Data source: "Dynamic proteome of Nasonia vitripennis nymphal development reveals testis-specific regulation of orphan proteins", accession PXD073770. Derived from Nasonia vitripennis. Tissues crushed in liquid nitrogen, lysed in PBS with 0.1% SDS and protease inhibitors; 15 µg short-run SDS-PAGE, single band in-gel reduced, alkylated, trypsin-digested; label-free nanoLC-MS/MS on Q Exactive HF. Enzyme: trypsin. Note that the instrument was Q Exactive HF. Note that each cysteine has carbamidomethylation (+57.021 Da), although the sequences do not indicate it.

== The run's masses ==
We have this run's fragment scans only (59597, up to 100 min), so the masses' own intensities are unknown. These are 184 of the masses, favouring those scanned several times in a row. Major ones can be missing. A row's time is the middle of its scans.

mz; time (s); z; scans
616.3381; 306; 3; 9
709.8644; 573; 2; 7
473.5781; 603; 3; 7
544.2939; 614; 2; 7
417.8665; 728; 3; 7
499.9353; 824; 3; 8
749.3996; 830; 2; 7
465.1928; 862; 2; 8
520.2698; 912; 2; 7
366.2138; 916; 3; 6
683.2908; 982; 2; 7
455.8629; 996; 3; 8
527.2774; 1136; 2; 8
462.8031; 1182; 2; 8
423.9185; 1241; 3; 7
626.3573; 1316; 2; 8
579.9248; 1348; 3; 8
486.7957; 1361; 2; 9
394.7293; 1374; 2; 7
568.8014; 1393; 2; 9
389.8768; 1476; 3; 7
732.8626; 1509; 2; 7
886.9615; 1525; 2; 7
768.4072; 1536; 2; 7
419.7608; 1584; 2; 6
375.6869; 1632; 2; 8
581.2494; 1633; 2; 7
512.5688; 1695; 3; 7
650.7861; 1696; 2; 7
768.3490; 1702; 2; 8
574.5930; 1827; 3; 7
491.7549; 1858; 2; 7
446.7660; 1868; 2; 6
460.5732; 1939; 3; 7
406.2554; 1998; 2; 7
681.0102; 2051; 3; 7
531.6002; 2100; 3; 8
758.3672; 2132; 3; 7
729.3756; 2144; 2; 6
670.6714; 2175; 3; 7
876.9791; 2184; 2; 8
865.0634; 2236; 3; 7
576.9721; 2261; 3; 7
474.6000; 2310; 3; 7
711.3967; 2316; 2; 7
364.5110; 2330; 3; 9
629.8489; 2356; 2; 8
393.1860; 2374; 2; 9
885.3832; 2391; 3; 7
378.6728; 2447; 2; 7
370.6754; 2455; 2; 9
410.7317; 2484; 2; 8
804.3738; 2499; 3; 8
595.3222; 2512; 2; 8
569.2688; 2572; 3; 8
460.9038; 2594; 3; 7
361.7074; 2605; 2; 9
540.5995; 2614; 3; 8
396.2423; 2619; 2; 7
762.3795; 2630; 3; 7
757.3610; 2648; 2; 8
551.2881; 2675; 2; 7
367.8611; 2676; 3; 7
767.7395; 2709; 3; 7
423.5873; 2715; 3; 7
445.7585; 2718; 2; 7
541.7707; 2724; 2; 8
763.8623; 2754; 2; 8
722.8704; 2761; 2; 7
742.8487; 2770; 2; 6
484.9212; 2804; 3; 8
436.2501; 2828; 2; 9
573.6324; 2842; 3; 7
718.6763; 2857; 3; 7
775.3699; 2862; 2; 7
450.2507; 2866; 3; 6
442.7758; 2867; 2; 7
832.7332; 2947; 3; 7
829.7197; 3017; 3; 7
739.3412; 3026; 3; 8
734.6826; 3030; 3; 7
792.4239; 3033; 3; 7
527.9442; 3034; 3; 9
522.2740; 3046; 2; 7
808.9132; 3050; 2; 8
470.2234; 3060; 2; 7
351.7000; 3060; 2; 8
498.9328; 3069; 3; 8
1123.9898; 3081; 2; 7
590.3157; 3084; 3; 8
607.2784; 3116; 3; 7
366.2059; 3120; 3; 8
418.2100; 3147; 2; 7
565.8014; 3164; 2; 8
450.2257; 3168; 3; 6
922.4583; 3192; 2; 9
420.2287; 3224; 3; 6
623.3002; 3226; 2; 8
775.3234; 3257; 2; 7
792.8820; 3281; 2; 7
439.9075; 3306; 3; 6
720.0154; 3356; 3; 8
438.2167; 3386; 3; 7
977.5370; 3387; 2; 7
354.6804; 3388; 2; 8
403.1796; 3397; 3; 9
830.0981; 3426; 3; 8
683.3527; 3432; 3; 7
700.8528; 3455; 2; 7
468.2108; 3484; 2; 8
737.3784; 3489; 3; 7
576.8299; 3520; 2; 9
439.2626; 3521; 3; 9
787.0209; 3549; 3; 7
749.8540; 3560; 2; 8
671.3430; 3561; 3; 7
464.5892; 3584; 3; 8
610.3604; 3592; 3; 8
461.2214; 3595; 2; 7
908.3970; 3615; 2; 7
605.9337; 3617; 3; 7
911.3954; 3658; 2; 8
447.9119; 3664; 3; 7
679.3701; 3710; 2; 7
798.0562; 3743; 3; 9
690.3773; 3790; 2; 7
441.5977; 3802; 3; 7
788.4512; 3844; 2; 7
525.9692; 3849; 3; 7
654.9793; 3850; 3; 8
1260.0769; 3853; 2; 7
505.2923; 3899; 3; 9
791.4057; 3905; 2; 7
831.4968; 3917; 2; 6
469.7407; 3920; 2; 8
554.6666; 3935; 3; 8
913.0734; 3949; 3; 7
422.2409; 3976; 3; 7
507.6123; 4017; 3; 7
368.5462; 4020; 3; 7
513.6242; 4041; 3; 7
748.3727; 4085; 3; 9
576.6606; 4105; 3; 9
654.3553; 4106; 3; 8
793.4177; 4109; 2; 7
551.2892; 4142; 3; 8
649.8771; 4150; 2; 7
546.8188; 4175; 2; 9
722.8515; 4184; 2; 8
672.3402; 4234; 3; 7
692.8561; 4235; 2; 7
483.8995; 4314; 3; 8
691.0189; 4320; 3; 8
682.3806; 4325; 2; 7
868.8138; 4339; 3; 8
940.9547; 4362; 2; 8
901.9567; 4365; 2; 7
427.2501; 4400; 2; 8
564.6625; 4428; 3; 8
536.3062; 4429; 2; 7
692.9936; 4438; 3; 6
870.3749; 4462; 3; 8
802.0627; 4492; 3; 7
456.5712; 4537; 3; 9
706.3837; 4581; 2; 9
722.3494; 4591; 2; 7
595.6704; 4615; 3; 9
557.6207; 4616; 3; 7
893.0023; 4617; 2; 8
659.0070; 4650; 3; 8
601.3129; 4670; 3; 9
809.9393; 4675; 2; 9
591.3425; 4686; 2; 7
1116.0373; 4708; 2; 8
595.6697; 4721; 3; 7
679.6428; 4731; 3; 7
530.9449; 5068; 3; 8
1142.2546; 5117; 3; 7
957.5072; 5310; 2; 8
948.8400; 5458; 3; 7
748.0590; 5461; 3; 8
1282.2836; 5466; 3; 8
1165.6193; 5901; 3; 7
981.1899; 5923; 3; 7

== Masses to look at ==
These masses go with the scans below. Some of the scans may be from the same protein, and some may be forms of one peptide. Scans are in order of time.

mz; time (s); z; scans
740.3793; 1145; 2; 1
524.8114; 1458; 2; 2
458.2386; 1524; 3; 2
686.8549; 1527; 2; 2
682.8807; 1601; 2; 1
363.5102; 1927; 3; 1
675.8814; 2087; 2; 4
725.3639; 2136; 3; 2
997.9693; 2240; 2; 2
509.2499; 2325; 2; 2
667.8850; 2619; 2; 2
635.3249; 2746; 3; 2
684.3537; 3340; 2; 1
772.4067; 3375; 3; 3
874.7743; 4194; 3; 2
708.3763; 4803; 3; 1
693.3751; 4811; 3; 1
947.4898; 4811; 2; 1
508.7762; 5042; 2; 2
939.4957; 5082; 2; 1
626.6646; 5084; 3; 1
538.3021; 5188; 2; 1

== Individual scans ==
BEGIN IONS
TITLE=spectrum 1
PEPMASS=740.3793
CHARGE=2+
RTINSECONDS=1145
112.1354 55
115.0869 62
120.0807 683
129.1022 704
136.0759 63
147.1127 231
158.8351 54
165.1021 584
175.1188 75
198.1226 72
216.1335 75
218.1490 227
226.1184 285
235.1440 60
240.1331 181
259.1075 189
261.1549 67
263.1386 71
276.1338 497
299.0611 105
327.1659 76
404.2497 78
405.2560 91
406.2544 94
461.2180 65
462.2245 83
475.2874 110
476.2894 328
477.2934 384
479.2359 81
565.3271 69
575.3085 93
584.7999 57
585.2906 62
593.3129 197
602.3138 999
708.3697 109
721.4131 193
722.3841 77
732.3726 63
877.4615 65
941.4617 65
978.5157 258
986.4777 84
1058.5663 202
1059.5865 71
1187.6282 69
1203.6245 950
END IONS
Matched peaks: 147.11 is y1, 218.15 is y2, 877.46 is y8, 978.52 is y9, 1203.62 is y11, 602.31 is y11 2+, 276.13 is b2, 129.10 is y1-H2O, 593.31 is y11-H2O 2+, 259.11 is b2-NH3, 198.12 is QP-CO internal, 226.12 is QP internal, 327.17 is PQT internal, 120.08 is immonium F
ID: FQPQTTSDKVEAK isolated at M+1
Chance of being right: 0.85
From: RNA polymerase II-associated factor 1 homolog (A0A7M7T7I8)

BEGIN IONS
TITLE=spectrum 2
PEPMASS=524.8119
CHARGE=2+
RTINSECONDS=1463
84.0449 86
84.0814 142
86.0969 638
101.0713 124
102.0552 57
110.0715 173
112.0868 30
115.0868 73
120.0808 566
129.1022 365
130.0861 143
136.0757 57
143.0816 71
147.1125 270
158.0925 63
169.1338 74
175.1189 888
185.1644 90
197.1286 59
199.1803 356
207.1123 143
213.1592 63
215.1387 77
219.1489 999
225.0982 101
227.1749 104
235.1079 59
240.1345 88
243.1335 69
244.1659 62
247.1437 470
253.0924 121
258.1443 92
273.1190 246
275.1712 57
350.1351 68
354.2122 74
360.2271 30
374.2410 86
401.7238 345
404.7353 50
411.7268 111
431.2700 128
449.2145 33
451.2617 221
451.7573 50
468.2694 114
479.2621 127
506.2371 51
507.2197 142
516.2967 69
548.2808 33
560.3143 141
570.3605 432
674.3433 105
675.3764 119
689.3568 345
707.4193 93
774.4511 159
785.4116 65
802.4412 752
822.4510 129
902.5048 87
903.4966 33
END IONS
Matched peaks: 147.11 is y1, 275.17 is y2, 374.24 is y3, 570.36 is y5, 707.42 is y6, 354.21 is y6 2+, 822.45 is y7, 411.73 is y7 2+, 468.27 is y8 2+, 227.17 is b2, 479.26 is b4, 240.13 is b4 2+, 675.38 is b6, 774.45 is b7, 902.50 is b8, 451.76 is b8 2+, 129.10 is y1-H2O, 130.09 is y1-NH3, 258.14 is y2-NH3, 199.18 is a2, 516.30 is parent-NH3 2+, 449.21 is DHPV internal, 84.04 is immonium Q-NH3, 84.08 is immonium K-NH3, 86.10 is immonium L/I, 101.07 is immonium Q, 110.07 is immonium H
ID: LLDHPVVQK
Chance of being right: 0.99
From: NADP-dependent oxidoreductase domain-containing protein (100116032, A0A7M7G397)
Probable second peptide in the scan: FVLEEQRK [z=2] - 247.14 is b2, 360.23 is b3, 431.27 is y3, 560.31 is y4, 689.36 is y5, 802.44 is y6

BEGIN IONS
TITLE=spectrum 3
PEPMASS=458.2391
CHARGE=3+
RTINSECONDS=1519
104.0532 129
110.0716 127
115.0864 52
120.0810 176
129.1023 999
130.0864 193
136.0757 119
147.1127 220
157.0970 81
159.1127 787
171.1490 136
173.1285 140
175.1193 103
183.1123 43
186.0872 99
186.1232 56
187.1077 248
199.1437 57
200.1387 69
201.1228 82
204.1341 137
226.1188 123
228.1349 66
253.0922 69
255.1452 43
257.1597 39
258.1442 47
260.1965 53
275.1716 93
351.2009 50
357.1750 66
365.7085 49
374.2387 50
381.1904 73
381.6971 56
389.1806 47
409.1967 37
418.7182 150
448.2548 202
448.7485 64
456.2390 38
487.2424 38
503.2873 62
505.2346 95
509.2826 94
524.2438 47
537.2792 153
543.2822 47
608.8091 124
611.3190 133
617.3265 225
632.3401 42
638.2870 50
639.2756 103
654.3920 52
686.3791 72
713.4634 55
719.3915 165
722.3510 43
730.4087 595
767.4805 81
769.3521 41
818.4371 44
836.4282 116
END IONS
Matched peaks: 147.11 is y1, 204.13 is y2, 351.20 is y3, 448.25 is y4, 611.32 is y5, 836.43 is y7, 418.72 is y7 2+, 487.24 is y8 2+, 608.81 is y10 2+, 157.10 is b2, 537.28 is b5, 381.70 is b7 2+, 130.09 is y1-NH3, 186.12 is y2-H2O, 187.11 is y2-NH3, 722.35 is y6-NH3, 129.10 is a2, 509.28 is a5, 226.12 is PQ internal, 253.09 is DH internal, 381.19 is KDH internal, 389.18 is PQY internal, 110.07 is immonium H, 120.08 is immonium F, 136.08 is immonium Y
ID: GVKDHPQYPFGK
Chance of being right: 0.99
From: NADP-dependent oxidoreductase domain-containing protein (100116032, A0A7M7G397)

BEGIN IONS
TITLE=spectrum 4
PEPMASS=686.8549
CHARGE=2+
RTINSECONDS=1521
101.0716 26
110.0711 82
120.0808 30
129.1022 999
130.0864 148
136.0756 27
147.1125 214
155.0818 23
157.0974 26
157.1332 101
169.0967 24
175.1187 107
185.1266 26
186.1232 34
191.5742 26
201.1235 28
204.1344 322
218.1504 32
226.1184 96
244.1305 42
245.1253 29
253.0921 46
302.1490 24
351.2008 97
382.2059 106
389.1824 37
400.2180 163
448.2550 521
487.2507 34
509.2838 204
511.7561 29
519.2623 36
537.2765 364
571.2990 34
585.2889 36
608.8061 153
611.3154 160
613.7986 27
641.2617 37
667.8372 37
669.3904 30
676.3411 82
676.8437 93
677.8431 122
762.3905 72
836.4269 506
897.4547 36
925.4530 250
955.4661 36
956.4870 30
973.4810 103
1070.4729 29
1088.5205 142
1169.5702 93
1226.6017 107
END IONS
The same neutral mass as scan 3, at another charge and at about the same time. Recurring here: that scan's y1, y2, y3, y4, y5, y7, y8 2+ and y10 2+.
Matched peaks: 147.11 is y1, 204.13 is y2, 351.20 is y3, 448.26 is y4, 611.32 is y5, 836.43 is y7, 973.48 is y8, 487.25 is y8 2+, 1088.52 is y9, 608.81 is y10 2+, 157.10 is b2, 400.22 is b4, 537.28 is b5, 762.39 is b7, 925.45 is b8, 511.76 is b9 2+, 1169.57 is b10, 585.29 is b10 2+, 1226.60 is b11, 613.80 is b11 2+, 130.09 is y1-NH3, 186.12 is y2-H2O, 382.21 is b4-H2O, 519.26 is b5-H2O, 129.10 is a2, 509.28 is a5, 897.45 is a8, 677.84 is parent-H2O 2+, 226.12 is PQ internal, 244.13 is KD internal, 253.09 is DH internal, 302.15 is PFG internal, 389.18 is PQY internal, 101.07 is immonium Q, 110.07 is immonium H, 120.08 is immonium F, 136.08 is immonium Y
ID: GVKDHPQYPFGK
Chance of being right: 0.99
From: NADP-dependent oxidoreductase domain-containing protein (100116032, A0A7M7G397)

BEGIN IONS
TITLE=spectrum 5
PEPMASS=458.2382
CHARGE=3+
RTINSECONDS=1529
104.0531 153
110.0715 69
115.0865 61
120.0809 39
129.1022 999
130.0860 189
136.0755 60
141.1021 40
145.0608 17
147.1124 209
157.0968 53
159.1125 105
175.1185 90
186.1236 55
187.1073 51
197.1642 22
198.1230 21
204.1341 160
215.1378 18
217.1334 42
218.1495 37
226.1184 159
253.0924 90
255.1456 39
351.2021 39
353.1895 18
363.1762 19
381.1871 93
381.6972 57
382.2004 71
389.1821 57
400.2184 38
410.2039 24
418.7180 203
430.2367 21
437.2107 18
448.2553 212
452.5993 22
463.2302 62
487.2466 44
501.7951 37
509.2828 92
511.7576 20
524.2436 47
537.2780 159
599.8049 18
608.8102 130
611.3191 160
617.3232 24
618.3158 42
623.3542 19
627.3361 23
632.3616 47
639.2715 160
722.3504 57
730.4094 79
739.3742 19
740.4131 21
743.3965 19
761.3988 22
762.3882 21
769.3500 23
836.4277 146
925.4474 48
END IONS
The same neutral mass as scan 4, at another charge and at about the same time. Shared peaks include that scan's y1, y2, y3, y4, y5, y7, y8 2+ and y10 2+.
Matched peaks: 147.11 is y1, 204.13 is y2, 351.20 is y3, 448.26 is y4, 611.32 is y5, 739.37 is y6, 836.43 is y7, 418.72 is y7 2+, 487.25 is y8 2+, 608.81 is y10 2+, 157.10 is b2, 400.22 is b4, 537.28 is b5, 762.39 is b7, 381.70 is b7 2+, 925.45 is b8, 463.23 is b8 2+, 511.76 is b9 2+, 130.09 is y1-NH3, 186.12 is y2-H2O, 187.11 is y2-NH3, 722.35 is y6-NH3, 410.20 is y7-NH3 2+, 599.80 is y10-H2O 2+, 129.10 is a2, 509.28 is a5, 198.12 is PQ-CO internal, 226.12 is PQ internal, 253.09 is DH internal, 363.18 is HPQ internal, 381.19 is KDH internal, 389.18 is PQY internal, 110.07 is immonium H, 120.08 is immonium F, 136.08 is immonium Y
ID: GVKDHPQYPFGK
Chance of being right: 0.99
From: NADP-dependent oxidoreductase domain-containing protein (100116032, A0A7M7G397)

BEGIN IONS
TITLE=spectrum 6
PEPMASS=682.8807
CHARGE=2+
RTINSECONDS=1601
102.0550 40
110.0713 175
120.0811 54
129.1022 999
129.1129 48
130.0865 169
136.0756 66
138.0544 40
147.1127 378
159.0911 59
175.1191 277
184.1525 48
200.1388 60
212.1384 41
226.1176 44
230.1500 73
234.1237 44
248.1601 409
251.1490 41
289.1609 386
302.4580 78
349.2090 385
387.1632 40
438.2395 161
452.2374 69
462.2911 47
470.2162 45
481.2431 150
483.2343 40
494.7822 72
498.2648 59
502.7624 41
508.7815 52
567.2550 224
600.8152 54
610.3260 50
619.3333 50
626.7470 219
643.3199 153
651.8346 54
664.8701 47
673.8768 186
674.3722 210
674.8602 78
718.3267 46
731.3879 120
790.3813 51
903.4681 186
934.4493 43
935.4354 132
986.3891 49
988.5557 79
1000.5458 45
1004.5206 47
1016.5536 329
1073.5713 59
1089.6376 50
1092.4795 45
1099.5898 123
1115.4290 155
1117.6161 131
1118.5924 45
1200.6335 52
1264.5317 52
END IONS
Matched peaks: 147.11 is y1, 248.16 is y2, 349.21 is y3, 462.29 is y4, 643.32 is b6, 903.47 is b8, 452.24 is b8 2+, 1016.55 is b9, 508.78 is b9 2+, 129.10 is y1-H2O, 130.09 is y1-NH3, 230.15 is y2-H2O, 226.12 is b3-NH3, 1099.59 is b10-H2O, 1200.63 is b11-H2O, 600.82 is b11-H2O 2+, 988.56 is a9, 673.88 is parent-H2O 2+, 674.37 is parent-NH3 2+, 102.06 is immonium E, 120.08 is immonium F, 129.11 is immonium R
ID: GGKREDLFITTK
Chance of being right: 0.90
From: NADP-dependent oxidoreductase domain-containing protein (100116032, A0A7M7G397)

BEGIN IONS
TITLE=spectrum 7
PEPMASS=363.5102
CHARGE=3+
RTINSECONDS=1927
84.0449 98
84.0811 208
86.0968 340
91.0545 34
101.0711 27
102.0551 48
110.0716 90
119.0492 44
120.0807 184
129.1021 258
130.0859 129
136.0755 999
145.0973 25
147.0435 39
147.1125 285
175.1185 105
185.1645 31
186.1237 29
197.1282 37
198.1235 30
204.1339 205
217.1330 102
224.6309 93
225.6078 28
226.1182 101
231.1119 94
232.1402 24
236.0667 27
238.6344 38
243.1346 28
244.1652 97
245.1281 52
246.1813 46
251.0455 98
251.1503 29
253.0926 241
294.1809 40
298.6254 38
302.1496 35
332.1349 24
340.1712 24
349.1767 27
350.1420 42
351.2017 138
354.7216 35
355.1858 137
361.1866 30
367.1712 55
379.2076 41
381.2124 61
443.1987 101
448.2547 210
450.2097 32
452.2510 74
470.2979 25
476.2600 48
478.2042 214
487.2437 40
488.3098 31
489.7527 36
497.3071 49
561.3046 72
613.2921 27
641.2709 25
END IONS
Relative to scan 5, the neutral mass is about 284.18 Da lighter. Shared peaks include scan 5's y1, y2, y3, y4 and y8 2+. Moved by the same mass: scan 5's b5 to 253.09 (b2 here), b7 to 478.20 (b4 here), b8 to 641.27 (b5 here).
Matched peaks: 147.11 is y1, 204.13 is y2, 351.20 is y3, 448.25 is y4, 224.63 is y4 2+, 487.24 is y8 2+, 253.09 is b2, 350.14 is b3, 478.20 is b4, 641.27 is b5, 443.20 is b7 2+, 129.10 is y1-H2O, 130.09 is y1-NH3, 186.12 is y2-H2O, 332.13 is b3-H2O, 450.21 is a4, 198.12 is PQ-CO internal, 217.13 is PF-CO internal, 226.12 is PQ internal, 245.13 is PF internal, 302.15 is PFG internal, 84.04 is immonium Q-NH3, 84.08 is immonium K-NH3, 101.07 is immonium Q, 110.07 is immonium H, 120.08 is immonium F, 136.08 is immonium Y
ID: DHPQYPFGK
Chance of being right: 0.99
From: NADP-dependent oxidoreductase domain-containing protein (100116032, A0A7M7G397)

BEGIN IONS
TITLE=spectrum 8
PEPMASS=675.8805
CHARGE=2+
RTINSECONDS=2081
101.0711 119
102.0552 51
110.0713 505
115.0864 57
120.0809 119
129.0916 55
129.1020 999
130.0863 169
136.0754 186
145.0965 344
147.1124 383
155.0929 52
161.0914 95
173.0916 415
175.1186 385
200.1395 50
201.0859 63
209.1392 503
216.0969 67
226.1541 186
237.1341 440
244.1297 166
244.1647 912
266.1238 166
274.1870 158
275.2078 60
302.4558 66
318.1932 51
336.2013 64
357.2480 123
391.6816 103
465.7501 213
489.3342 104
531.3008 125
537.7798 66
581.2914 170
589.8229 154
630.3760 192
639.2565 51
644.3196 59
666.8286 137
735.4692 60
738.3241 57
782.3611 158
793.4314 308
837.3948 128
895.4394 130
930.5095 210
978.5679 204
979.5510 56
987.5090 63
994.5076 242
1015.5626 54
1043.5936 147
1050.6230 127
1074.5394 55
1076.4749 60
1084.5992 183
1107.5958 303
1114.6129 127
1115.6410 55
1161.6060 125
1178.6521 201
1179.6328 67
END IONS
Matched peaks: 147.11 is y1, 244.16 is y2, 357.25 is y3, 1015.56 is y9, 1114.61 is y10, 237.13 is b2, 336.20 is b3, 782.36 is b7, 391.68 is b7 2+, 895.44 is b8, 994.51 is b9, 1107.60 is b10, 129.10 is y1-H2O, 130.09 is y1-NH3, 226.15 is y2-H2O, 1050.62 is y10-CH4SO, 318.19 is b3-H2O, 930.51 is b9-CH4SO, 1043.59 is b10-CH4SO, 209.14 is a2, 101.07 is immonium Q, 110.07 is immonium H
ID: HVVQNGM(ox)IVIPK
Chance of being right: 0.99
From: NADP-dependent oxidoreductase domain-containing protein (100116032, A0A7M7G397)
Probable second peptide in the scan: TSSSGHYVAWVR [z=2] - 175.12 is y1, 274.19 is y2, 531.30 is y4, 793.43 is y6, 987.51 is y8, 1074.54 is y9, 1076.47 is b10

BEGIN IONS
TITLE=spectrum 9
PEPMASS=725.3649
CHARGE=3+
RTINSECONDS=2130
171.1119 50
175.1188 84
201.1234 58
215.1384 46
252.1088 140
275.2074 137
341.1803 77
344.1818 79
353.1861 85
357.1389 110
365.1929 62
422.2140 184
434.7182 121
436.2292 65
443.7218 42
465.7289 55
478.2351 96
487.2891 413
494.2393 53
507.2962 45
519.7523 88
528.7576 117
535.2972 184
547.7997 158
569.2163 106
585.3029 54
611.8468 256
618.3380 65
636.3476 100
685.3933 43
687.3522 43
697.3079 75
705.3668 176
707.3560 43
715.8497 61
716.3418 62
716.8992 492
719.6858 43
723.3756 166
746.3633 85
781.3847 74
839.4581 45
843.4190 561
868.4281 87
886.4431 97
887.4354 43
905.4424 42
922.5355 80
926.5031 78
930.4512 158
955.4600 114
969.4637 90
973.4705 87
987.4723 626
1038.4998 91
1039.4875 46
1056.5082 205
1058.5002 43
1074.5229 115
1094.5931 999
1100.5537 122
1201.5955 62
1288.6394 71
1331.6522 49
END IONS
Matched peaks: 275.21 is y2, 487.29 is y4, 746.36 is y7, 843.42 is y8, 422.21 is y8 2+, 930.45 is y9, 465.73 is y9 2+, 987.47 is y10, 494.24 is y10 2+, 1100.55 is y11, 1201.60 is y12, 1288.64 is y13, 905.44 is y18 2+, 252.11 is b2, 365.19 is b3, 436.23 is b4, 535.30 is b5, 636.35 is b6, 723.38 is b7, 886.44 is b8, 443.72 is b8 2+, 973.47 is b9, 1074.52 is b10, 1331.65 is b13, 969.46 is y10-H2O, 618.34 is b6-H2O, 705.37 is b7-H2O, 353.19 is b7-H2O 2+, 868.43 is b8-H2O, 434.72 is b8-H2O 2+, 955.46 is b9-H2O, 478.24 is b9-H2O 2+, 1056.51 is b10-H2O, 528.76 is b10-H2O 2+, 585.30 is b11-H2O 2+, 719.69 is parent-NH3 3+, 171.11 is AV internal, 201.12 is VT internal, 215.14 is TL internal, 341.18 is PDK internal, 357.14 is PGSD internal, 569.22 is PGSDPD internal
ID: HNIAVTSYSTLGSPGSDPDKK
Chance of being right: 0.99
From: NADP-dependent oxidoreductase domain-containing protein (100116032, A0A7M7G397)

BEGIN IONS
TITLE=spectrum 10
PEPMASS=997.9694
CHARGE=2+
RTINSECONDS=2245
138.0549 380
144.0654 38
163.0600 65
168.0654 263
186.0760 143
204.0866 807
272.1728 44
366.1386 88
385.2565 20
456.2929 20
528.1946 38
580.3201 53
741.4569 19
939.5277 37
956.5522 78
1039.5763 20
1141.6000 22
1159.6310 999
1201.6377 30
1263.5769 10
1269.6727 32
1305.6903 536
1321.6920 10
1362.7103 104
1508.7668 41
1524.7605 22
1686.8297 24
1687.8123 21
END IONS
Matched peaks: 272.17 is y2, 385.26 is y3, 456.29 is y4, 741.46 is y7, 138.05 is ox HexNAc fragment, 144.07 is ox HexNAc fragment, 168.07 is ox HexNAc-2H2O, 186.08 is ox HexNAc-H2O, 204.09 is ox HexNAc, 366.14 is ox HexHexNAc, 528.19 is ox Hex2HexNAc, 580.32 is Y1 2+, 956.55 is Y0, 1159.63 is Y1, 1305.69 is Y1+Fuc, 1362.71 is Y2, 1508.77 is Y2+Fuc, 1524.76 is Y3, 1686.83 is Y4
ID: TN(HexNAc2Hex3Fuc1)ATLALPR
Chance of being right: 0.90
From: NADP-dependent oxidoreductase domain-containing protein (100116032, A0A7M7G397)

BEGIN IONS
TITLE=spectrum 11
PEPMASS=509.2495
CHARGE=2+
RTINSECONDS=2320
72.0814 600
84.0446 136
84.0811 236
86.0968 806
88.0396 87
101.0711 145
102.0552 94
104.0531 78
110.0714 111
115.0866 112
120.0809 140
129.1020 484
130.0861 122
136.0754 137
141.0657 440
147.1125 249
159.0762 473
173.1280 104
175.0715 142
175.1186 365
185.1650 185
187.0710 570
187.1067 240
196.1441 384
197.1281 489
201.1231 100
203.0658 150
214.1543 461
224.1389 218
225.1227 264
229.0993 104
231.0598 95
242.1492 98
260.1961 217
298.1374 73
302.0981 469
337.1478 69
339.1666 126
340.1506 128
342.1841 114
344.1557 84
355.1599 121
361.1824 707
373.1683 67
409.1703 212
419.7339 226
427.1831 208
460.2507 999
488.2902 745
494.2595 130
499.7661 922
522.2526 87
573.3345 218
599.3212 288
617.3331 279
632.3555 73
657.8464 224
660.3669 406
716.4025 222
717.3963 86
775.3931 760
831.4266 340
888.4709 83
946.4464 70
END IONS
Matched peaks: 147.11 is y1, 260.20 is y2, 488.29 is y4, 617.33 is y5, 716.40 is y6, 831.43 is y7, 946.45 is y8, 187.07 is b2, 302.10 is b3, 129.10 is y1-H2O, 130.09 is y1-NH3, 599.32 is y5-H2O, 159.08 is a2, 342.18 is PML internal, 72.08 is immonium V, 84.04 is immonium E-H2O, 84.08 is immonium K-NH3, 86.10 is immonium L/I, 88.04 is immonium D, 102.06 is immonium E, 104.05 is immonium M
ID: ADDVEPMLK
Chance of being right: 0.99
From: NADP-dependent oxidoreductase domain-containing protein (100116032, A0A7M7G397)
Probable second peptide in the scan: QLDSIVGER [z=2] - 175.12 is y1, 242.15 is b2, 361.18 is y3, 460.25 is y4, 573.33 is y5, 660.37 is y6, 775.39 is y7, 888.47 is y8

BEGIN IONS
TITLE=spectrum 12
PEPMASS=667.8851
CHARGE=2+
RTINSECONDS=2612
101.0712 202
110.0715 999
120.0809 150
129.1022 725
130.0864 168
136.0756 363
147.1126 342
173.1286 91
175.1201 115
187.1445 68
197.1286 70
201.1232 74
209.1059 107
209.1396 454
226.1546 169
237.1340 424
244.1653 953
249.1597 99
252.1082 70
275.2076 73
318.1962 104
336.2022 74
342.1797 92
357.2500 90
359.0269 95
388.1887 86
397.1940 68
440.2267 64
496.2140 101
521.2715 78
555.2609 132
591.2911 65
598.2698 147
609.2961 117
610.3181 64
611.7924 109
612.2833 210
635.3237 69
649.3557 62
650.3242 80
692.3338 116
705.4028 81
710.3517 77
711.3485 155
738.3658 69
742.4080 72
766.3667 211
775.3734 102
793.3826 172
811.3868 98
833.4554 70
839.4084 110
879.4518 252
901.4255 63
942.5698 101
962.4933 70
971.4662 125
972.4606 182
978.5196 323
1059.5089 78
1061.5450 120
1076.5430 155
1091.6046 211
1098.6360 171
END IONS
Against scan 8, the neutral mass is about 15.99 Da lighter. The peaks in common include that scan's b2, b3, y1, y2 and y3. Shifted by that mass: scan 8's b7 to 766.37, b8 to 879.45, b9 to 978.52, b10 to 1091.60, y10 to 1098.64.
Matched peaks: 147.11 is y1, 244.17 is y2, 357.25 is y3, 1098.64 is y10, 237.13 is b2, 336.20 is b3, 635.32 is b6, 766.37 is b7, 879.45 is b8, 440.23 is b8 2+, 978.52 is b9, 1091.60 is b10, 129.10 is y1-H2O, 130.09 is y1-NH3, 226.15 is y2-H2O, 318.20 is b3-H2O, 209.14 is a2, 342.18 is VQN internal, 101.07 is immonium Q, 110.07 is immonium H
ID: HVVQNGMIVIPK
Chance of being right: 0.99
From: NADP-dependent oxidoreductase domain-containing protein (100116032, A0A7M7G397)
Probable second peptide in the scan: HTQELTTINEQMDALKK [z=3] - 275.21 is y2, 496.21 is b4, 609.30 is b5, 710.35 is b6, 833.46 is y7, 962.49 is y8, 1076.54 is y9

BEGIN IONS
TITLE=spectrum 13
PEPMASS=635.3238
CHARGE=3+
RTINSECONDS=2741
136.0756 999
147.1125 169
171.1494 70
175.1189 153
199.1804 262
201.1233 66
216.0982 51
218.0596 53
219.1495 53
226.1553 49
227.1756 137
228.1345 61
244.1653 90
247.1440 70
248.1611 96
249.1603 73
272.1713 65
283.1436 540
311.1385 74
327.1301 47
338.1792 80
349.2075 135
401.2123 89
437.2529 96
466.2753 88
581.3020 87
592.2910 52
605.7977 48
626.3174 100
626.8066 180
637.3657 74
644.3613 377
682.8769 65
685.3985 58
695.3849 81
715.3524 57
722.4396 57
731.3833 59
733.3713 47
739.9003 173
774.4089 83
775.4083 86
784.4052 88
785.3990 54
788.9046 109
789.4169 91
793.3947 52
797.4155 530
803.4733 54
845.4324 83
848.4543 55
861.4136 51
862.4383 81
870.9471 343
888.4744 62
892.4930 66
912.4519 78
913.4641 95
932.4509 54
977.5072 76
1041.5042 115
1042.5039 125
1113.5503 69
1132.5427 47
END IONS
Relative to scan 6, this peptide measures about 539.20 Da heavier. Shared peaks include that scan's y1, y2 and y3.
Matched peaks: 147.11 is y1, 248.16 is y2, 349.21 is y3, 722.44 is y6, 682.88 is y12 2+, 739.90 is y13 2+, 797.42 is y14 2+, 870.95 is y15 2+, 311.14 is b2, 731.38 is y13-NH3 2+, 788.90 is y14-NH3 2+, 862.44 is y15-NH3 2+, 283.14 is a2, 136.08 is immonium Y
ID: YFDNGGKREDLFITTK
Chance of being right: 0.99
From: NADP-dependent oxidoreductase domain-containing protein (100116032, A0A7M7G397)
Probable second peptide in the scan: ILEQM(ox)TVVYR [z=2] - 175.12 is y1, 227.18 is b2, 338.18 is y2, 437.25 is y3, 637.37 is y5, 784.41 is y6, 1041.50 is y8

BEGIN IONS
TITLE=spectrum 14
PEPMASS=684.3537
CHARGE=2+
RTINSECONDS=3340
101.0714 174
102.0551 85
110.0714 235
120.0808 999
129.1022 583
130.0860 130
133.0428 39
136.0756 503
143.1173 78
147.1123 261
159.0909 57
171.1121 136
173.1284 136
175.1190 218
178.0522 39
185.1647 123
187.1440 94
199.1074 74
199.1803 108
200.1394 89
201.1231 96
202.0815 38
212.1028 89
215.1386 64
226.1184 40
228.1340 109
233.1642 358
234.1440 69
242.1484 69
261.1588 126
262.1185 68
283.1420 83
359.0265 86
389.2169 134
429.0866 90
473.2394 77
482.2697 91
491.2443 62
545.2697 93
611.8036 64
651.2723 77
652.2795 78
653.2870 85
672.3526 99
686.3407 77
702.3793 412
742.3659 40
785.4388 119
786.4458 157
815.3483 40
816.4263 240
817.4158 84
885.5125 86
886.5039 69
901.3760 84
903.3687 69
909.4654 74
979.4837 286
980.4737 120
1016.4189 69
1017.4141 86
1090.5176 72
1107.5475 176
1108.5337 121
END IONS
Matched peaks: 175.12 is y1, 702.38 is y6, 816.43 is y7, 979.48 is y8, 1107.55 is y9, 261.16 is b2, 389.22 is b3, 1090.52 is y9-NH3, 545.27 is y9-H2O 2+, 233.16 is a2, 171.11 is PT-CO internal, 173.13 is SL-CO internal, 199.11 is PT internal, 201.12 is SL internal, 212.10 is NP internal, 242.15 is IQ internal, 101.07 is immonium Q, 102.06 is immonium E, 120.08 is immonium F, 136.08 is immonium Y
ID: FIQYNPTSLER
Chance of being right: 0.99
From: RNA polymerase II-associated factor 1 homolog (A0A7M7T7I8)

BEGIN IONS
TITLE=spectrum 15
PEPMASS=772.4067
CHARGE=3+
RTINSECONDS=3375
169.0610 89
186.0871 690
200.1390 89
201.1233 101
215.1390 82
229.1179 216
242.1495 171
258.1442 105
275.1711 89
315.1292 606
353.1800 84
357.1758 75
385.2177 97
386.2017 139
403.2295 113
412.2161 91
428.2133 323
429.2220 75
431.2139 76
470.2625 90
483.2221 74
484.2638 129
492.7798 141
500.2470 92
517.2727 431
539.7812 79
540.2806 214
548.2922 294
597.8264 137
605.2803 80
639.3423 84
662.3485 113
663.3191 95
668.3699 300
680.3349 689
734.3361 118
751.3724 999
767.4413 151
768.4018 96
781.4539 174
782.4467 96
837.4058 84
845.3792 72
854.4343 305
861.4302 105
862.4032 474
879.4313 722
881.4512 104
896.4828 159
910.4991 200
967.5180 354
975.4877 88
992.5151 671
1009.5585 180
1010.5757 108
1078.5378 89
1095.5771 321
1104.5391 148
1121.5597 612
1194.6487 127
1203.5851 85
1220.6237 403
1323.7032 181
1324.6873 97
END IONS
Matched peaks: 275.17 is y2, 403.23 is y3, 517.27 is y4, 680.33 is y5, 751.37 is y6, 879.43 is y7, 992.52 is y8, 1121.56 is y9, 1220.62 is y10, 186.09 is b2, 315.13 is b3, 428.21 is b4, 854.43 is b8, 967.52 is b9, 484.26 is b9 2+, 1095.58 is b10, 548.29 is b10 2+, 1194.65 is b11, 597.83 is b11 2+, 662.35 is b12 2+, 258.14 is y2-NH3, 385.22 is y3-H2O, 386.20 is y3-NH3, 500.25 is y4-NH3, 862.40 is y7-NH3, 975.49 is y8-NH3, 1104.54 is y9-NH3, 169.06 is b2-NH3, 837.41 is b8-NH3, 539.78 is b10-NH3 2+, 201.12 is VE-CO internal, 229.12 is VE internal, 242.15 is LQ internal, 357.18 is QVE internal, 412.22 is PSNL internal, 470.26 is LQVE internal, 540.28 is PSNLQ internal, 639.34 is PSNLQV internal
ID: NAEIKPSNLQVELQAYNQQK
Chance of being right: 0.99
From: NADP-dependent oxidoreductase domain-containing protein (100116032, A0A7M7G397)

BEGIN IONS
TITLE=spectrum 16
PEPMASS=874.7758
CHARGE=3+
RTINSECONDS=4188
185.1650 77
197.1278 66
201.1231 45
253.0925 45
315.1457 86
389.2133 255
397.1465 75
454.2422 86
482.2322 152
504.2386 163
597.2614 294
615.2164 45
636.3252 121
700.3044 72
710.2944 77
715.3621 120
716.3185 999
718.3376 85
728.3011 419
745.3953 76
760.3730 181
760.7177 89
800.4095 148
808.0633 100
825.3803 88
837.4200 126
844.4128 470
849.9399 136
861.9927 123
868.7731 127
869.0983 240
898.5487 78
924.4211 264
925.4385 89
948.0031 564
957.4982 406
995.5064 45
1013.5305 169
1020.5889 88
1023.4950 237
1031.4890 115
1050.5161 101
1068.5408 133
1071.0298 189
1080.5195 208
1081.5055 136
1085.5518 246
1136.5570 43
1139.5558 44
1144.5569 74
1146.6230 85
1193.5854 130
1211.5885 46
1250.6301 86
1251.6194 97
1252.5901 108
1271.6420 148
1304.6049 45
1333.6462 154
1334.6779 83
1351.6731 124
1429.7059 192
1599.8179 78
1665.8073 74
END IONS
Matched peaks: 389.21 is y3, 504.24 is y4, 716.32 is y6, 844.41 is y7, 957.50 is y8, 1085.55 is y9, 1271.64 is y10, 636.33 is y10 2+, 1429.71 is y12, 715.36 is y12 2+, 1599.82 is y14, 800.41 is y14 2+, 849.94 is y15 2+, 948.00 is y17 2+, 1013.53 is y18 2+, 1071.03 is y19 2+, 1139.56 is y20 2+, 1211.59 is y22 2+, 808.06 is y22 3+, 201.12 is b2, 482.23 is b5, 597.26 is b6, 728.30 is b7, 924.42 is b9, 1023.50 is b10, 1080.52 is b11, 1193.59 is b12, 1250.63 is b13, 1351.67 is b14, 1665.81 is b16, 1068.54 is y9-NH3, 710.29 is b7-H2O, 1333.65 is b14-H2O, 760.37 is b15-H2O 2+, 454.24 is a5, 700.30 is a7, 868.77 is parent-H2O 3+, 869.10 is parent-NH3 3+, 197.13 is PV internal, 253.09 is HD internal, 315.15 is WQ internal, 397.15 is SGHD internal
ID: LSSGHDMPVVGLGTWQIKPDDVDR
Chance of being right: 0.90
From: NADP-dependent oxidoreductase domain-containing protein (100116032, A0A7M7G397)

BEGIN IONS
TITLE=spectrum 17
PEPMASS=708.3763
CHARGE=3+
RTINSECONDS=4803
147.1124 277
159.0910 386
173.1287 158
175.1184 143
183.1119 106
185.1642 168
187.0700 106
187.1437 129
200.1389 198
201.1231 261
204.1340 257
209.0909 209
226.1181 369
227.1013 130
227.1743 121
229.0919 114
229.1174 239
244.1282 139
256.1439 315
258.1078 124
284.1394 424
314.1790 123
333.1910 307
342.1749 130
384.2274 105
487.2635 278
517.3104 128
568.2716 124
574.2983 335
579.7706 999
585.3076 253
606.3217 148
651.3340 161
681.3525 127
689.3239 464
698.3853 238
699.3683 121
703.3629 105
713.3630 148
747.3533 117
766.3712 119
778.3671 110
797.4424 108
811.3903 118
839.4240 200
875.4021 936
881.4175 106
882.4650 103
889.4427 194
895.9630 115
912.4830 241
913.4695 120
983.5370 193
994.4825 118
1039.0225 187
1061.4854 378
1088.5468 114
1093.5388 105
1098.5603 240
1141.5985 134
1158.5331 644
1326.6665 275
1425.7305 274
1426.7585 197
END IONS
Matched peaks: 147.11 is y1, 333.19 is y2, 517.31 is y4, 384.23 is y6 2+, 983.54 is y8, 1098.56 is y9, 606.32 is y10 2+, 1326.67 is y11, 1425.73 is y12, 713.36 is y12 2+, 244.13 is b2, 585.31 is b6, 698.39 is b7, 797.44 is b8, 912.48 is b9, 747.35 is b14 2+, 839.42 is b16 2+, 895.96 is b17 2+, 226.12 is b2-H2O, 227.10 is b2-NH3, 568.27 is b6-NH3, 681.35 is b7-NH3, 229.09 is GGN internal, 342.17 is GGNL internal, 159.09 is immonium W
ID: DKGGNLIVDLDTDHLAIWK
Chance of being right: 0.99
From: NADP-dependent oxidoreductase domain-containing protein (100116032, A0A7M7G397)

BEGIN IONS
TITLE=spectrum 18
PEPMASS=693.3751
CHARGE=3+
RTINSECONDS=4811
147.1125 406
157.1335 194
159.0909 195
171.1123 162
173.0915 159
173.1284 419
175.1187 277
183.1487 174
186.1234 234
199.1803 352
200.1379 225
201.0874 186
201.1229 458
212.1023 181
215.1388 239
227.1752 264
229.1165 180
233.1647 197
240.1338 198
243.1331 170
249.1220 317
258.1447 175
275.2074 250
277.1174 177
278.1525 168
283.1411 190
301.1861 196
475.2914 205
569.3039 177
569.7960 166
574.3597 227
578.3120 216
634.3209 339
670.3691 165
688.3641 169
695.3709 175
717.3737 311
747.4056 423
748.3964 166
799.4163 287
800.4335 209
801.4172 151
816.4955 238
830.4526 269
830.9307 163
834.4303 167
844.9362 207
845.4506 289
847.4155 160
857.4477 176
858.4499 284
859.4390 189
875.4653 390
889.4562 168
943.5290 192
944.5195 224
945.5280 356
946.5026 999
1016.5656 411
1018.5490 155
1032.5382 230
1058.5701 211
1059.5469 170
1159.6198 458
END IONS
Matched peaks: 147.11 is y1, 278.15 is y2, 634.32 is y5, 747.41 is y6, 875.47 is y7, 946.50 is y8, 1159.62 is y10, 200.14 is b2, 1032.54 is b10, 857.45 is y7-H2O, 830.93 is y15-NH3 2+, 240.13 is SIG-H2O internal, 258.14 is SIG internal, 858.45 is y7-H2O 13C
ID: AKSIGLSNFNVAQIENIMK isolated at M+1
Chance of being right: 0.98
From: NADP-dependent oxidoreductase domain-containing protein (100116032, A0A7M7G397)

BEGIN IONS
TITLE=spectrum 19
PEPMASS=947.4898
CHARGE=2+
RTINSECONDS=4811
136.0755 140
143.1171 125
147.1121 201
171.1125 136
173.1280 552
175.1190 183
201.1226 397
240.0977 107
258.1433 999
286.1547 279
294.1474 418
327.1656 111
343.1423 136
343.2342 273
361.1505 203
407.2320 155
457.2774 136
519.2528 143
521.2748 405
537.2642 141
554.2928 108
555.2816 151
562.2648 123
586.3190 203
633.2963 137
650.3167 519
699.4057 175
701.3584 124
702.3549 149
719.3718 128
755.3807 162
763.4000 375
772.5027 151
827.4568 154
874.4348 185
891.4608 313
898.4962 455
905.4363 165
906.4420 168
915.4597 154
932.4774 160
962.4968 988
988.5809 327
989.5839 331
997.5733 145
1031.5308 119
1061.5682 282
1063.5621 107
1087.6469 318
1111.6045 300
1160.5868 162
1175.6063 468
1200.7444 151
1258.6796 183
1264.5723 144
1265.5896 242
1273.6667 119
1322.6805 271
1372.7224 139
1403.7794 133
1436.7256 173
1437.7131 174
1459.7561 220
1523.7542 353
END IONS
Matched peaks: 147.11 is y1, 294.15 is y2, 407.23 is y3, 521.27 is y4, 650.32 is y5, 763.40 is y6, 891.46 is y7, 962.50 is y8, 1061.57 is y9, 1175.61 is y10, 1322.68 is y11, 1436.73 is y12, 1523.75 is y13, 201.12 is b2, 258.14 is b3, 719.37 is b7, 932.48 is b9, 343.23 is y3-CH4SO, 457.28 is y4-CH4SO, 586.32 is y5-CH4SO, 633.30 is y5-NH3, 699.41 is y6-CH4SO, 827.46 is y7-CH4SO, 874.43 is y7-NH3, 898.50 is y8-CH4SO, 997.57 is y9-CH4SO, 1111.60 is y10-CH4SO, 1258.68 is y11-CH4SO, 1372.72 is y12-CH4SO, 1459.76 is y13-CH4SO, 554.29 is b6-H2O, 555.28 is b6-NH3, 701.36 is b7-H2O, 915.46 is b9-NH3, 173.13 is a2, 143.12 is IG-CO internal, 171.11 is IG internal
ID: SIGLSNFNVAQIENIM(ox)K
Chance of being right: 0.99
From: NADP-dependent oxidoreductase domain-containing protein (100116032, A0A7M7G397)

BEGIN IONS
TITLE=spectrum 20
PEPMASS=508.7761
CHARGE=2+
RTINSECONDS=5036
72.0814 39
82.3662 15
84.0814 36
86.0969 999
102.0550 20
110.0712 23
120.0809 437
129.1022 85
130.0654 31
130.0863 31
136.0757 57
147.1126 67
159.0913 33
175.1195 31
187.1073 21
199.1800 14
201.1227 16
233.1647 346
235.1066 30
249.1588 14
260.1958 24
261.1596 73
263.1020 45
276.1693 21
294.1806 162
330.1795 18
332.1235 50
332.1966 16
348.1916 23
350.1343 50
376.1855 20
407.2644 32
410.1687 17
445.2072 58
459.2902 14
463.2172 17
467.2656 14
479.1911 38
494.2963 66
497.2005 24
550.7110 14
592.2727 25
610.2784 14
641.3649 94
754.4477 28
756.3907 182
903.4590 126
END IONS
Matched peaks: 147.11 is y1, 294.18 is y2, 407.26 is y3, 494.30 is y4, 641.36 is y5, 756.39 is y6, 903.46 is y7, 261.16 is b2, 376.19 is b3, 129.10 is y1-H2O, 130.09 is y1-NH3, 276.17 is y2-H2O, 592.27 is b5-H2O, 233.16 is a2, 348.19 is a3, 201.12 is SI internal, 235.11 is FS internal, 263.10 is FD internal, 332.12 is DFS-H2O internal, 350.13 is DFS internal, 410.17 is FDF internal, 463.22 is DFSI internal, 497.20 is FDFS internal, 84.08 is immonium K-NH3, 86.10 is immonium L/I, 120.08 is immonium F
ID: IFDFSIFK
Chance of being right: 0.99
From: NADP-dependent oxidoreductase domain-containing protein (100116032, A0A7M7G397)

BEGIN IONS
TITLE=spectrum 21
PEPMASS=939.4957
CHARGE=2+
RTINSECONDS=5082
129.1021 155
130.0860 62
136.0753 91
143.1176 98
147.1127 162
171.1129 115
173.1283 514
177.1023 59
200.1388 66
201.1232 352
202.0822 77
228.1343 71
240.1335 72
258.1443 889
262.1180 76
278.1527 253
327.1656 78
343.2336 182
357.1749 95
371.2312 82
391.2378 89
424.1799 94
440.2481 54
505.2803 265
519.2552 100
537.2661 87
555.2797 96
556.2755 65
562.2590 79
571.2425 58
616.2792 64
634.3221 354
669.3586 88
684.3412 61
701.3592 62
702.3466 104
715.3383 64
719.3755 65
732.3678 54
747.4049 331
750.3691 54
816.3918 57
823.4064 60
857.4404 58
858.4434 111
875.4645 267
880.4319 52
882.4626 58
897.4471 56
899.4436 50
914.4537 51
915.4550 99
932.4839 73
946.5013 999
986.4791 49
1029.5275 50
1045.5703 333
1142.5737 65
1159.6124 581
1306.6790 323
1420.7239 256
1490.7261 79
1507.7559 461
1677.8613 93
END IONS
Against scan 19, this peptide measures about 15.99 Da lighter. The peaks in common include scan 19's b2, b3, b7, b9 and y1. Shifted by that mass: that scan's y2 to 278.15, y3 to 391.24, y4 to 505.28, y5 to 634.32, y6 to 747.40.
Matched peaks: 147.11 is y1, 278.15 is y2, 391.24 is y3, 505.28 is y4, 634.32 is y5, 747.40 is y6, 875.46 is y7, 946.50 is y8, 1045.57 is y9, 1159.61 is y10, 1306.68 is y11, 1420.72 is y12, 1507.76 is y13, 1677.86 is y15, 201.12 is b2, 258.14 is b3, 371.23 is b4, 719.38 is b7, 932.48 is b9, 129.10 is y1-H2O, 130.09 is y1-NH3, 858.44 is y7-NH3, 1490.73 is y13-NH3, 240.13 is b3-H2O, 440.25 is b5-H2O, 555.28 is b6-NH3, 701.36 is b7-H2O, 702.35 is b7-NH3, 816.39 is b8-NH3, 915.46 is b9-NH3, 173.13 is a2, 343.23 is a4, 143.12 is IG-CO internal, 171.11 is IG internal, 200.14 is NI-CO internal, 202.08 is SN internal, 228.13 is NI internal, 262.12 is NF internal, 357.17 is IEN internal
ID: SIGLSNFNVAQIENIMK
Chance of being right: 0.99
From: NADP-dependent oxidoreductase domain-containing protein (100116032, A0A7M7G397)

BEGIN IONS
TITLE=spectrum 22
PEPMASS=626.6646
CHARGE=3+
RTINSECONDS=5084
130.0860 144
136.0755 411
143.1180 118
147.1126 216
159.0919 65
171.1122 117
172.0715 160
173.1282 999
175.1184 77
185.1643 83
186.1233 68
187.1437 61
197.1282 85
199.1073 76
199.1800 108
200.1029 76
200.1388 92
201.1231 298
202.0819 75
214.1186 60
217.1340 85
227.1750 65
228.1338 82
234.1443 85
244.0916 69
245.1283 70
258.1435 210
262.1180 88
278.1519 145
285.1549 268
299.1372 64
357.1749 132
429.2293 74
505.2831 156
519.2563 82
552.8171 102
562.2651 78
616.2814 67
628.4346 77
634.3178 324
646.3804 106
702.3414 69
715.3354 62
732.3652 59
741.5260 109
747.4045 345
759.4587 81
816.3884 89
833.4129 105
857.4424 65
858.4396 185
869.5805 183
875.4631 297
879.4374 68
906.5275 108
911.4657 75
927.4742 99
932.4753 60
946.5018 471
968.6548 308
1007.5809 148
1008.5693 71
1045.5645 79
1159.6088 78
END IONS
Same neutral mass as scan 21, in a different charge state and at about the same time. Shared peaks include scan 21's y2, y4, y5, y6, y7, y8, y9 and y10.
Matched peaks: 147.11 is y1, 278.15 is y2, 505.28 is y4, 634.32 is y5, 747.40 is y6, 875.46 is y7, 946.50 is y8, 1045.56 is y9, 1159.61 is y10, 201.12 is b2, 258.14 is b3, 833.41 is b8, 932.48 is b9, 130.09 is y1-NH3, 857.44 is y7-H2O, 858.44 is y7-NH3, 429.23 is y7-H2O 2+, 702.34 is b7-NH3, 816.39 is b8-NH3, 173.13 is a2, 143.12 is IG-CO internal, 171.11 is IG internal, 186.12 is NV-CO internal, 200.10 is AQ internal, 200.14 is NI-CO internal, 202.08 is SN internal, 214.12 is NV internal, 228.13 is NI internal, 244.09 is EN internal, 262.12 is NF internal, 285.15 is NVA internal, 357.17 is IEN internal
ID: SIGLSNFNVAQIENIMK
Chance of being right: 0.99
From: NADP-dependent oxidoreductase domain-containing protein (100116032, A0A7M7G397)

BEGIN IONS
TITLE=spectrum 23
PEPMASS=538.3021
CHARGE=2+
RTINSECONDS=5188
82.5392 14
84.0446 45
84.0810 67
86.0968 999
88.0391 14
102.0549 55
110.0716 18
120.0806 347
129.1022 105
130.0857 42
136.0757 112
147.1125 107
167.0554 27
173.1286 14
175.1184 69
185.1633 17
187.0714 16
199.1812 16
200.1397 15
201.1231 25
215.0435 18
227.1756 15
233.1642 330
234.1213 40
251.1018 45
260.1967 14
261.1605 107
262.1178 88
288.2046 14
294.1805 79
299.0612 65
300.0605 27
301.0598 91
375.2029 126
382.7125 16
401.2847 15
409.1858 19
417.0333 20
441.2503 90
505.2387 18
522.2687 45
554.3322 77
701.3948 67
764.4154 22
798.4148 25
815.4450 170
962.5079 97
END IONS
Matched peaks: 147.11 is y1, 294.18 is y2, 441.25 is y3, 554.33 is y4, 701.39 is y5, 815.45 is y6, 962.51 is y7, 261.16 is b2, 375.20 is b3, 522.27 is b4, 129.10 is y1-H2O, 130.09 is y1-NH3, 798.41 is y6-NH3, 505.24 is b4-NH3, 764.42 is b6-H2O, 233.16 is a2, 234.12 is FN-CO internal, 262.12 is FN internal, 409.19 is FNF internal, 84.08 is immonium K-NH3, 86.10 is immonium L/I, 120.08 is immonium F
ID: IFNFLFFK
Chance of being right: 0.99
From: a variant or close relative of NADP-dependent oxidoreductase domain-containing protein (100116032, A0A7M7G397)

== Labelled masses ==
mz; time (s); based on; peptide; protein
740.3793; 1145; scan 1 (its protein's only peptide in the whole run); FQPQTTSDKVEAK isolated at M+1; RNA polymerase II-associated factor 1 homolog (A0A7M7T7I8) (rests on one peptide)
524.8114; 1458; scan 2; LLDHPVVQK; NADP-dependent oxidoreductase domain-containing protein (A0A7M7G397)
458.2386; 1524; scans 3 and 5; GVKDHPQYPFGK; NADP-dependent oxidoreductase domain-containing protein (A0A7M7G397)
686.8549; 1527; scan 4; GVKDHPQYPFGK; NADP-dependent oxidoreductase domain-containing protein (A0A7M7G397)
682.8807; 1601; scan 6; GGKREDLFITTK; NADP-dependent oxidoreductase domain-containing protein (A0A7M7G397)
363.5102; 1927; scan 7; DHPQYPFGK; NADP-dependent oxidoreductase domain-containing protein (A0A7M7G397)
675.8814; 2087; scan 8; HVVQNGM(ox)IVIPK; NADP-dependent oxidoreductase domain-containing protein (A0A7M7G397)
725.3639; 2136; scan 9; HNIAVTSYSTLGSPGSDPDKK; NADP-dependent oxidoreductase domain-containing protein (A0A7M7G397)
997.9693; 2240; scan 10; TN(HexNAc2Hex3Fuc1)ATLALPR; NADP-dependent oxidoreductase domain-containing protein (A0A7M7G397)
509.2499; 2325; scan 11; ADDVEPMLK; NADP-dependent oxidoreductase domain-containing protein (A0A7M7G397)
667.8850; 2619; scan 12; HVVQNGMIVIPK; NADP-dependent oxidoreductase domain-containing protein (A0A7M7G397)
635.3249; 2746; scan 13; YFDNGGKREDLFITTK; NADP-dependent oxidoreductase domain-containing protein (A0A7M7G397)
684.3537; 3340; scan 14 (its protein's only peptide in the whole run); FIQYNPTSLER; RNA polymerase II-associated factor 1 homolog (A0A7M7T7I8) (rests on one peptide)
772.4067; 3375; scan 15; NAEIKPSNLQVELQAYNQQK; NADP-dependent oxidoreductase domain-containing protein (A0A7M7G397)
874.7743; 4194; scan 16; LSSGHDMPVVGLGTWQIKPDDVDR; NADP-dependent oxidoreductase domain-containing protein (A0A7M7G397)
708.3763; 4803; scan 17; DKGGNLIVDLDTDHLAIWK; NADP-dependent oxidoreductase domain-containing protein (A0A7M7G397)
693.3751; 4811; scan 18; AKSIGLSNFNVAQIENIMK isolated at M+1; NADP-dependent oxidoreductase domain-containing protein (A0A7M7G397)
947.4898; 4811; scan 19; SIGLSNFNVAQIENIM(ox)K; NADP-dependent oxidoreductase domain-containing protein (A0A7M7G397)
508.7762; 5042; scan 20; IFDFSIFK; NADP-dependent oxidoreductase domain-containing protein (A0A7M7G397)
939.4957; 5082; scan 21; SIGLSNFNVAQIENIMK; NADP-dependent oxidoreductase domain-containing protein (A0A7M7G397)
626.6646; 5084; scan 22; SIGLSNFNVAQIENIMK; NADP-dependent oxidoreductase domain-containing protein (A0A7M7G397)
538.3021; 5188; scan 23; IFNFLFFK; a variant or close relative of NADP-dependent oxidoreductase domain-containing protein (A0A7M7G397)

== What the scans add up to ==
- Scans 1 and 14: 2 peptides of RNA polymerase II-associated factor 1 homolog (A0A7M7T7I8). These scans cover residues 54-64 and 142-154 of its 583 residues.
- Scans 2, 3, 4, 5, 6, 7, 8, 9, 10, 11, 12, 13, 15, 16, 17, 18, 19, 20, 21, 22 and 23: 16 peptides of NADP-dependent oxidoreductase domain-containing protein (100116032, A0A7M7G397) or of its close relatives.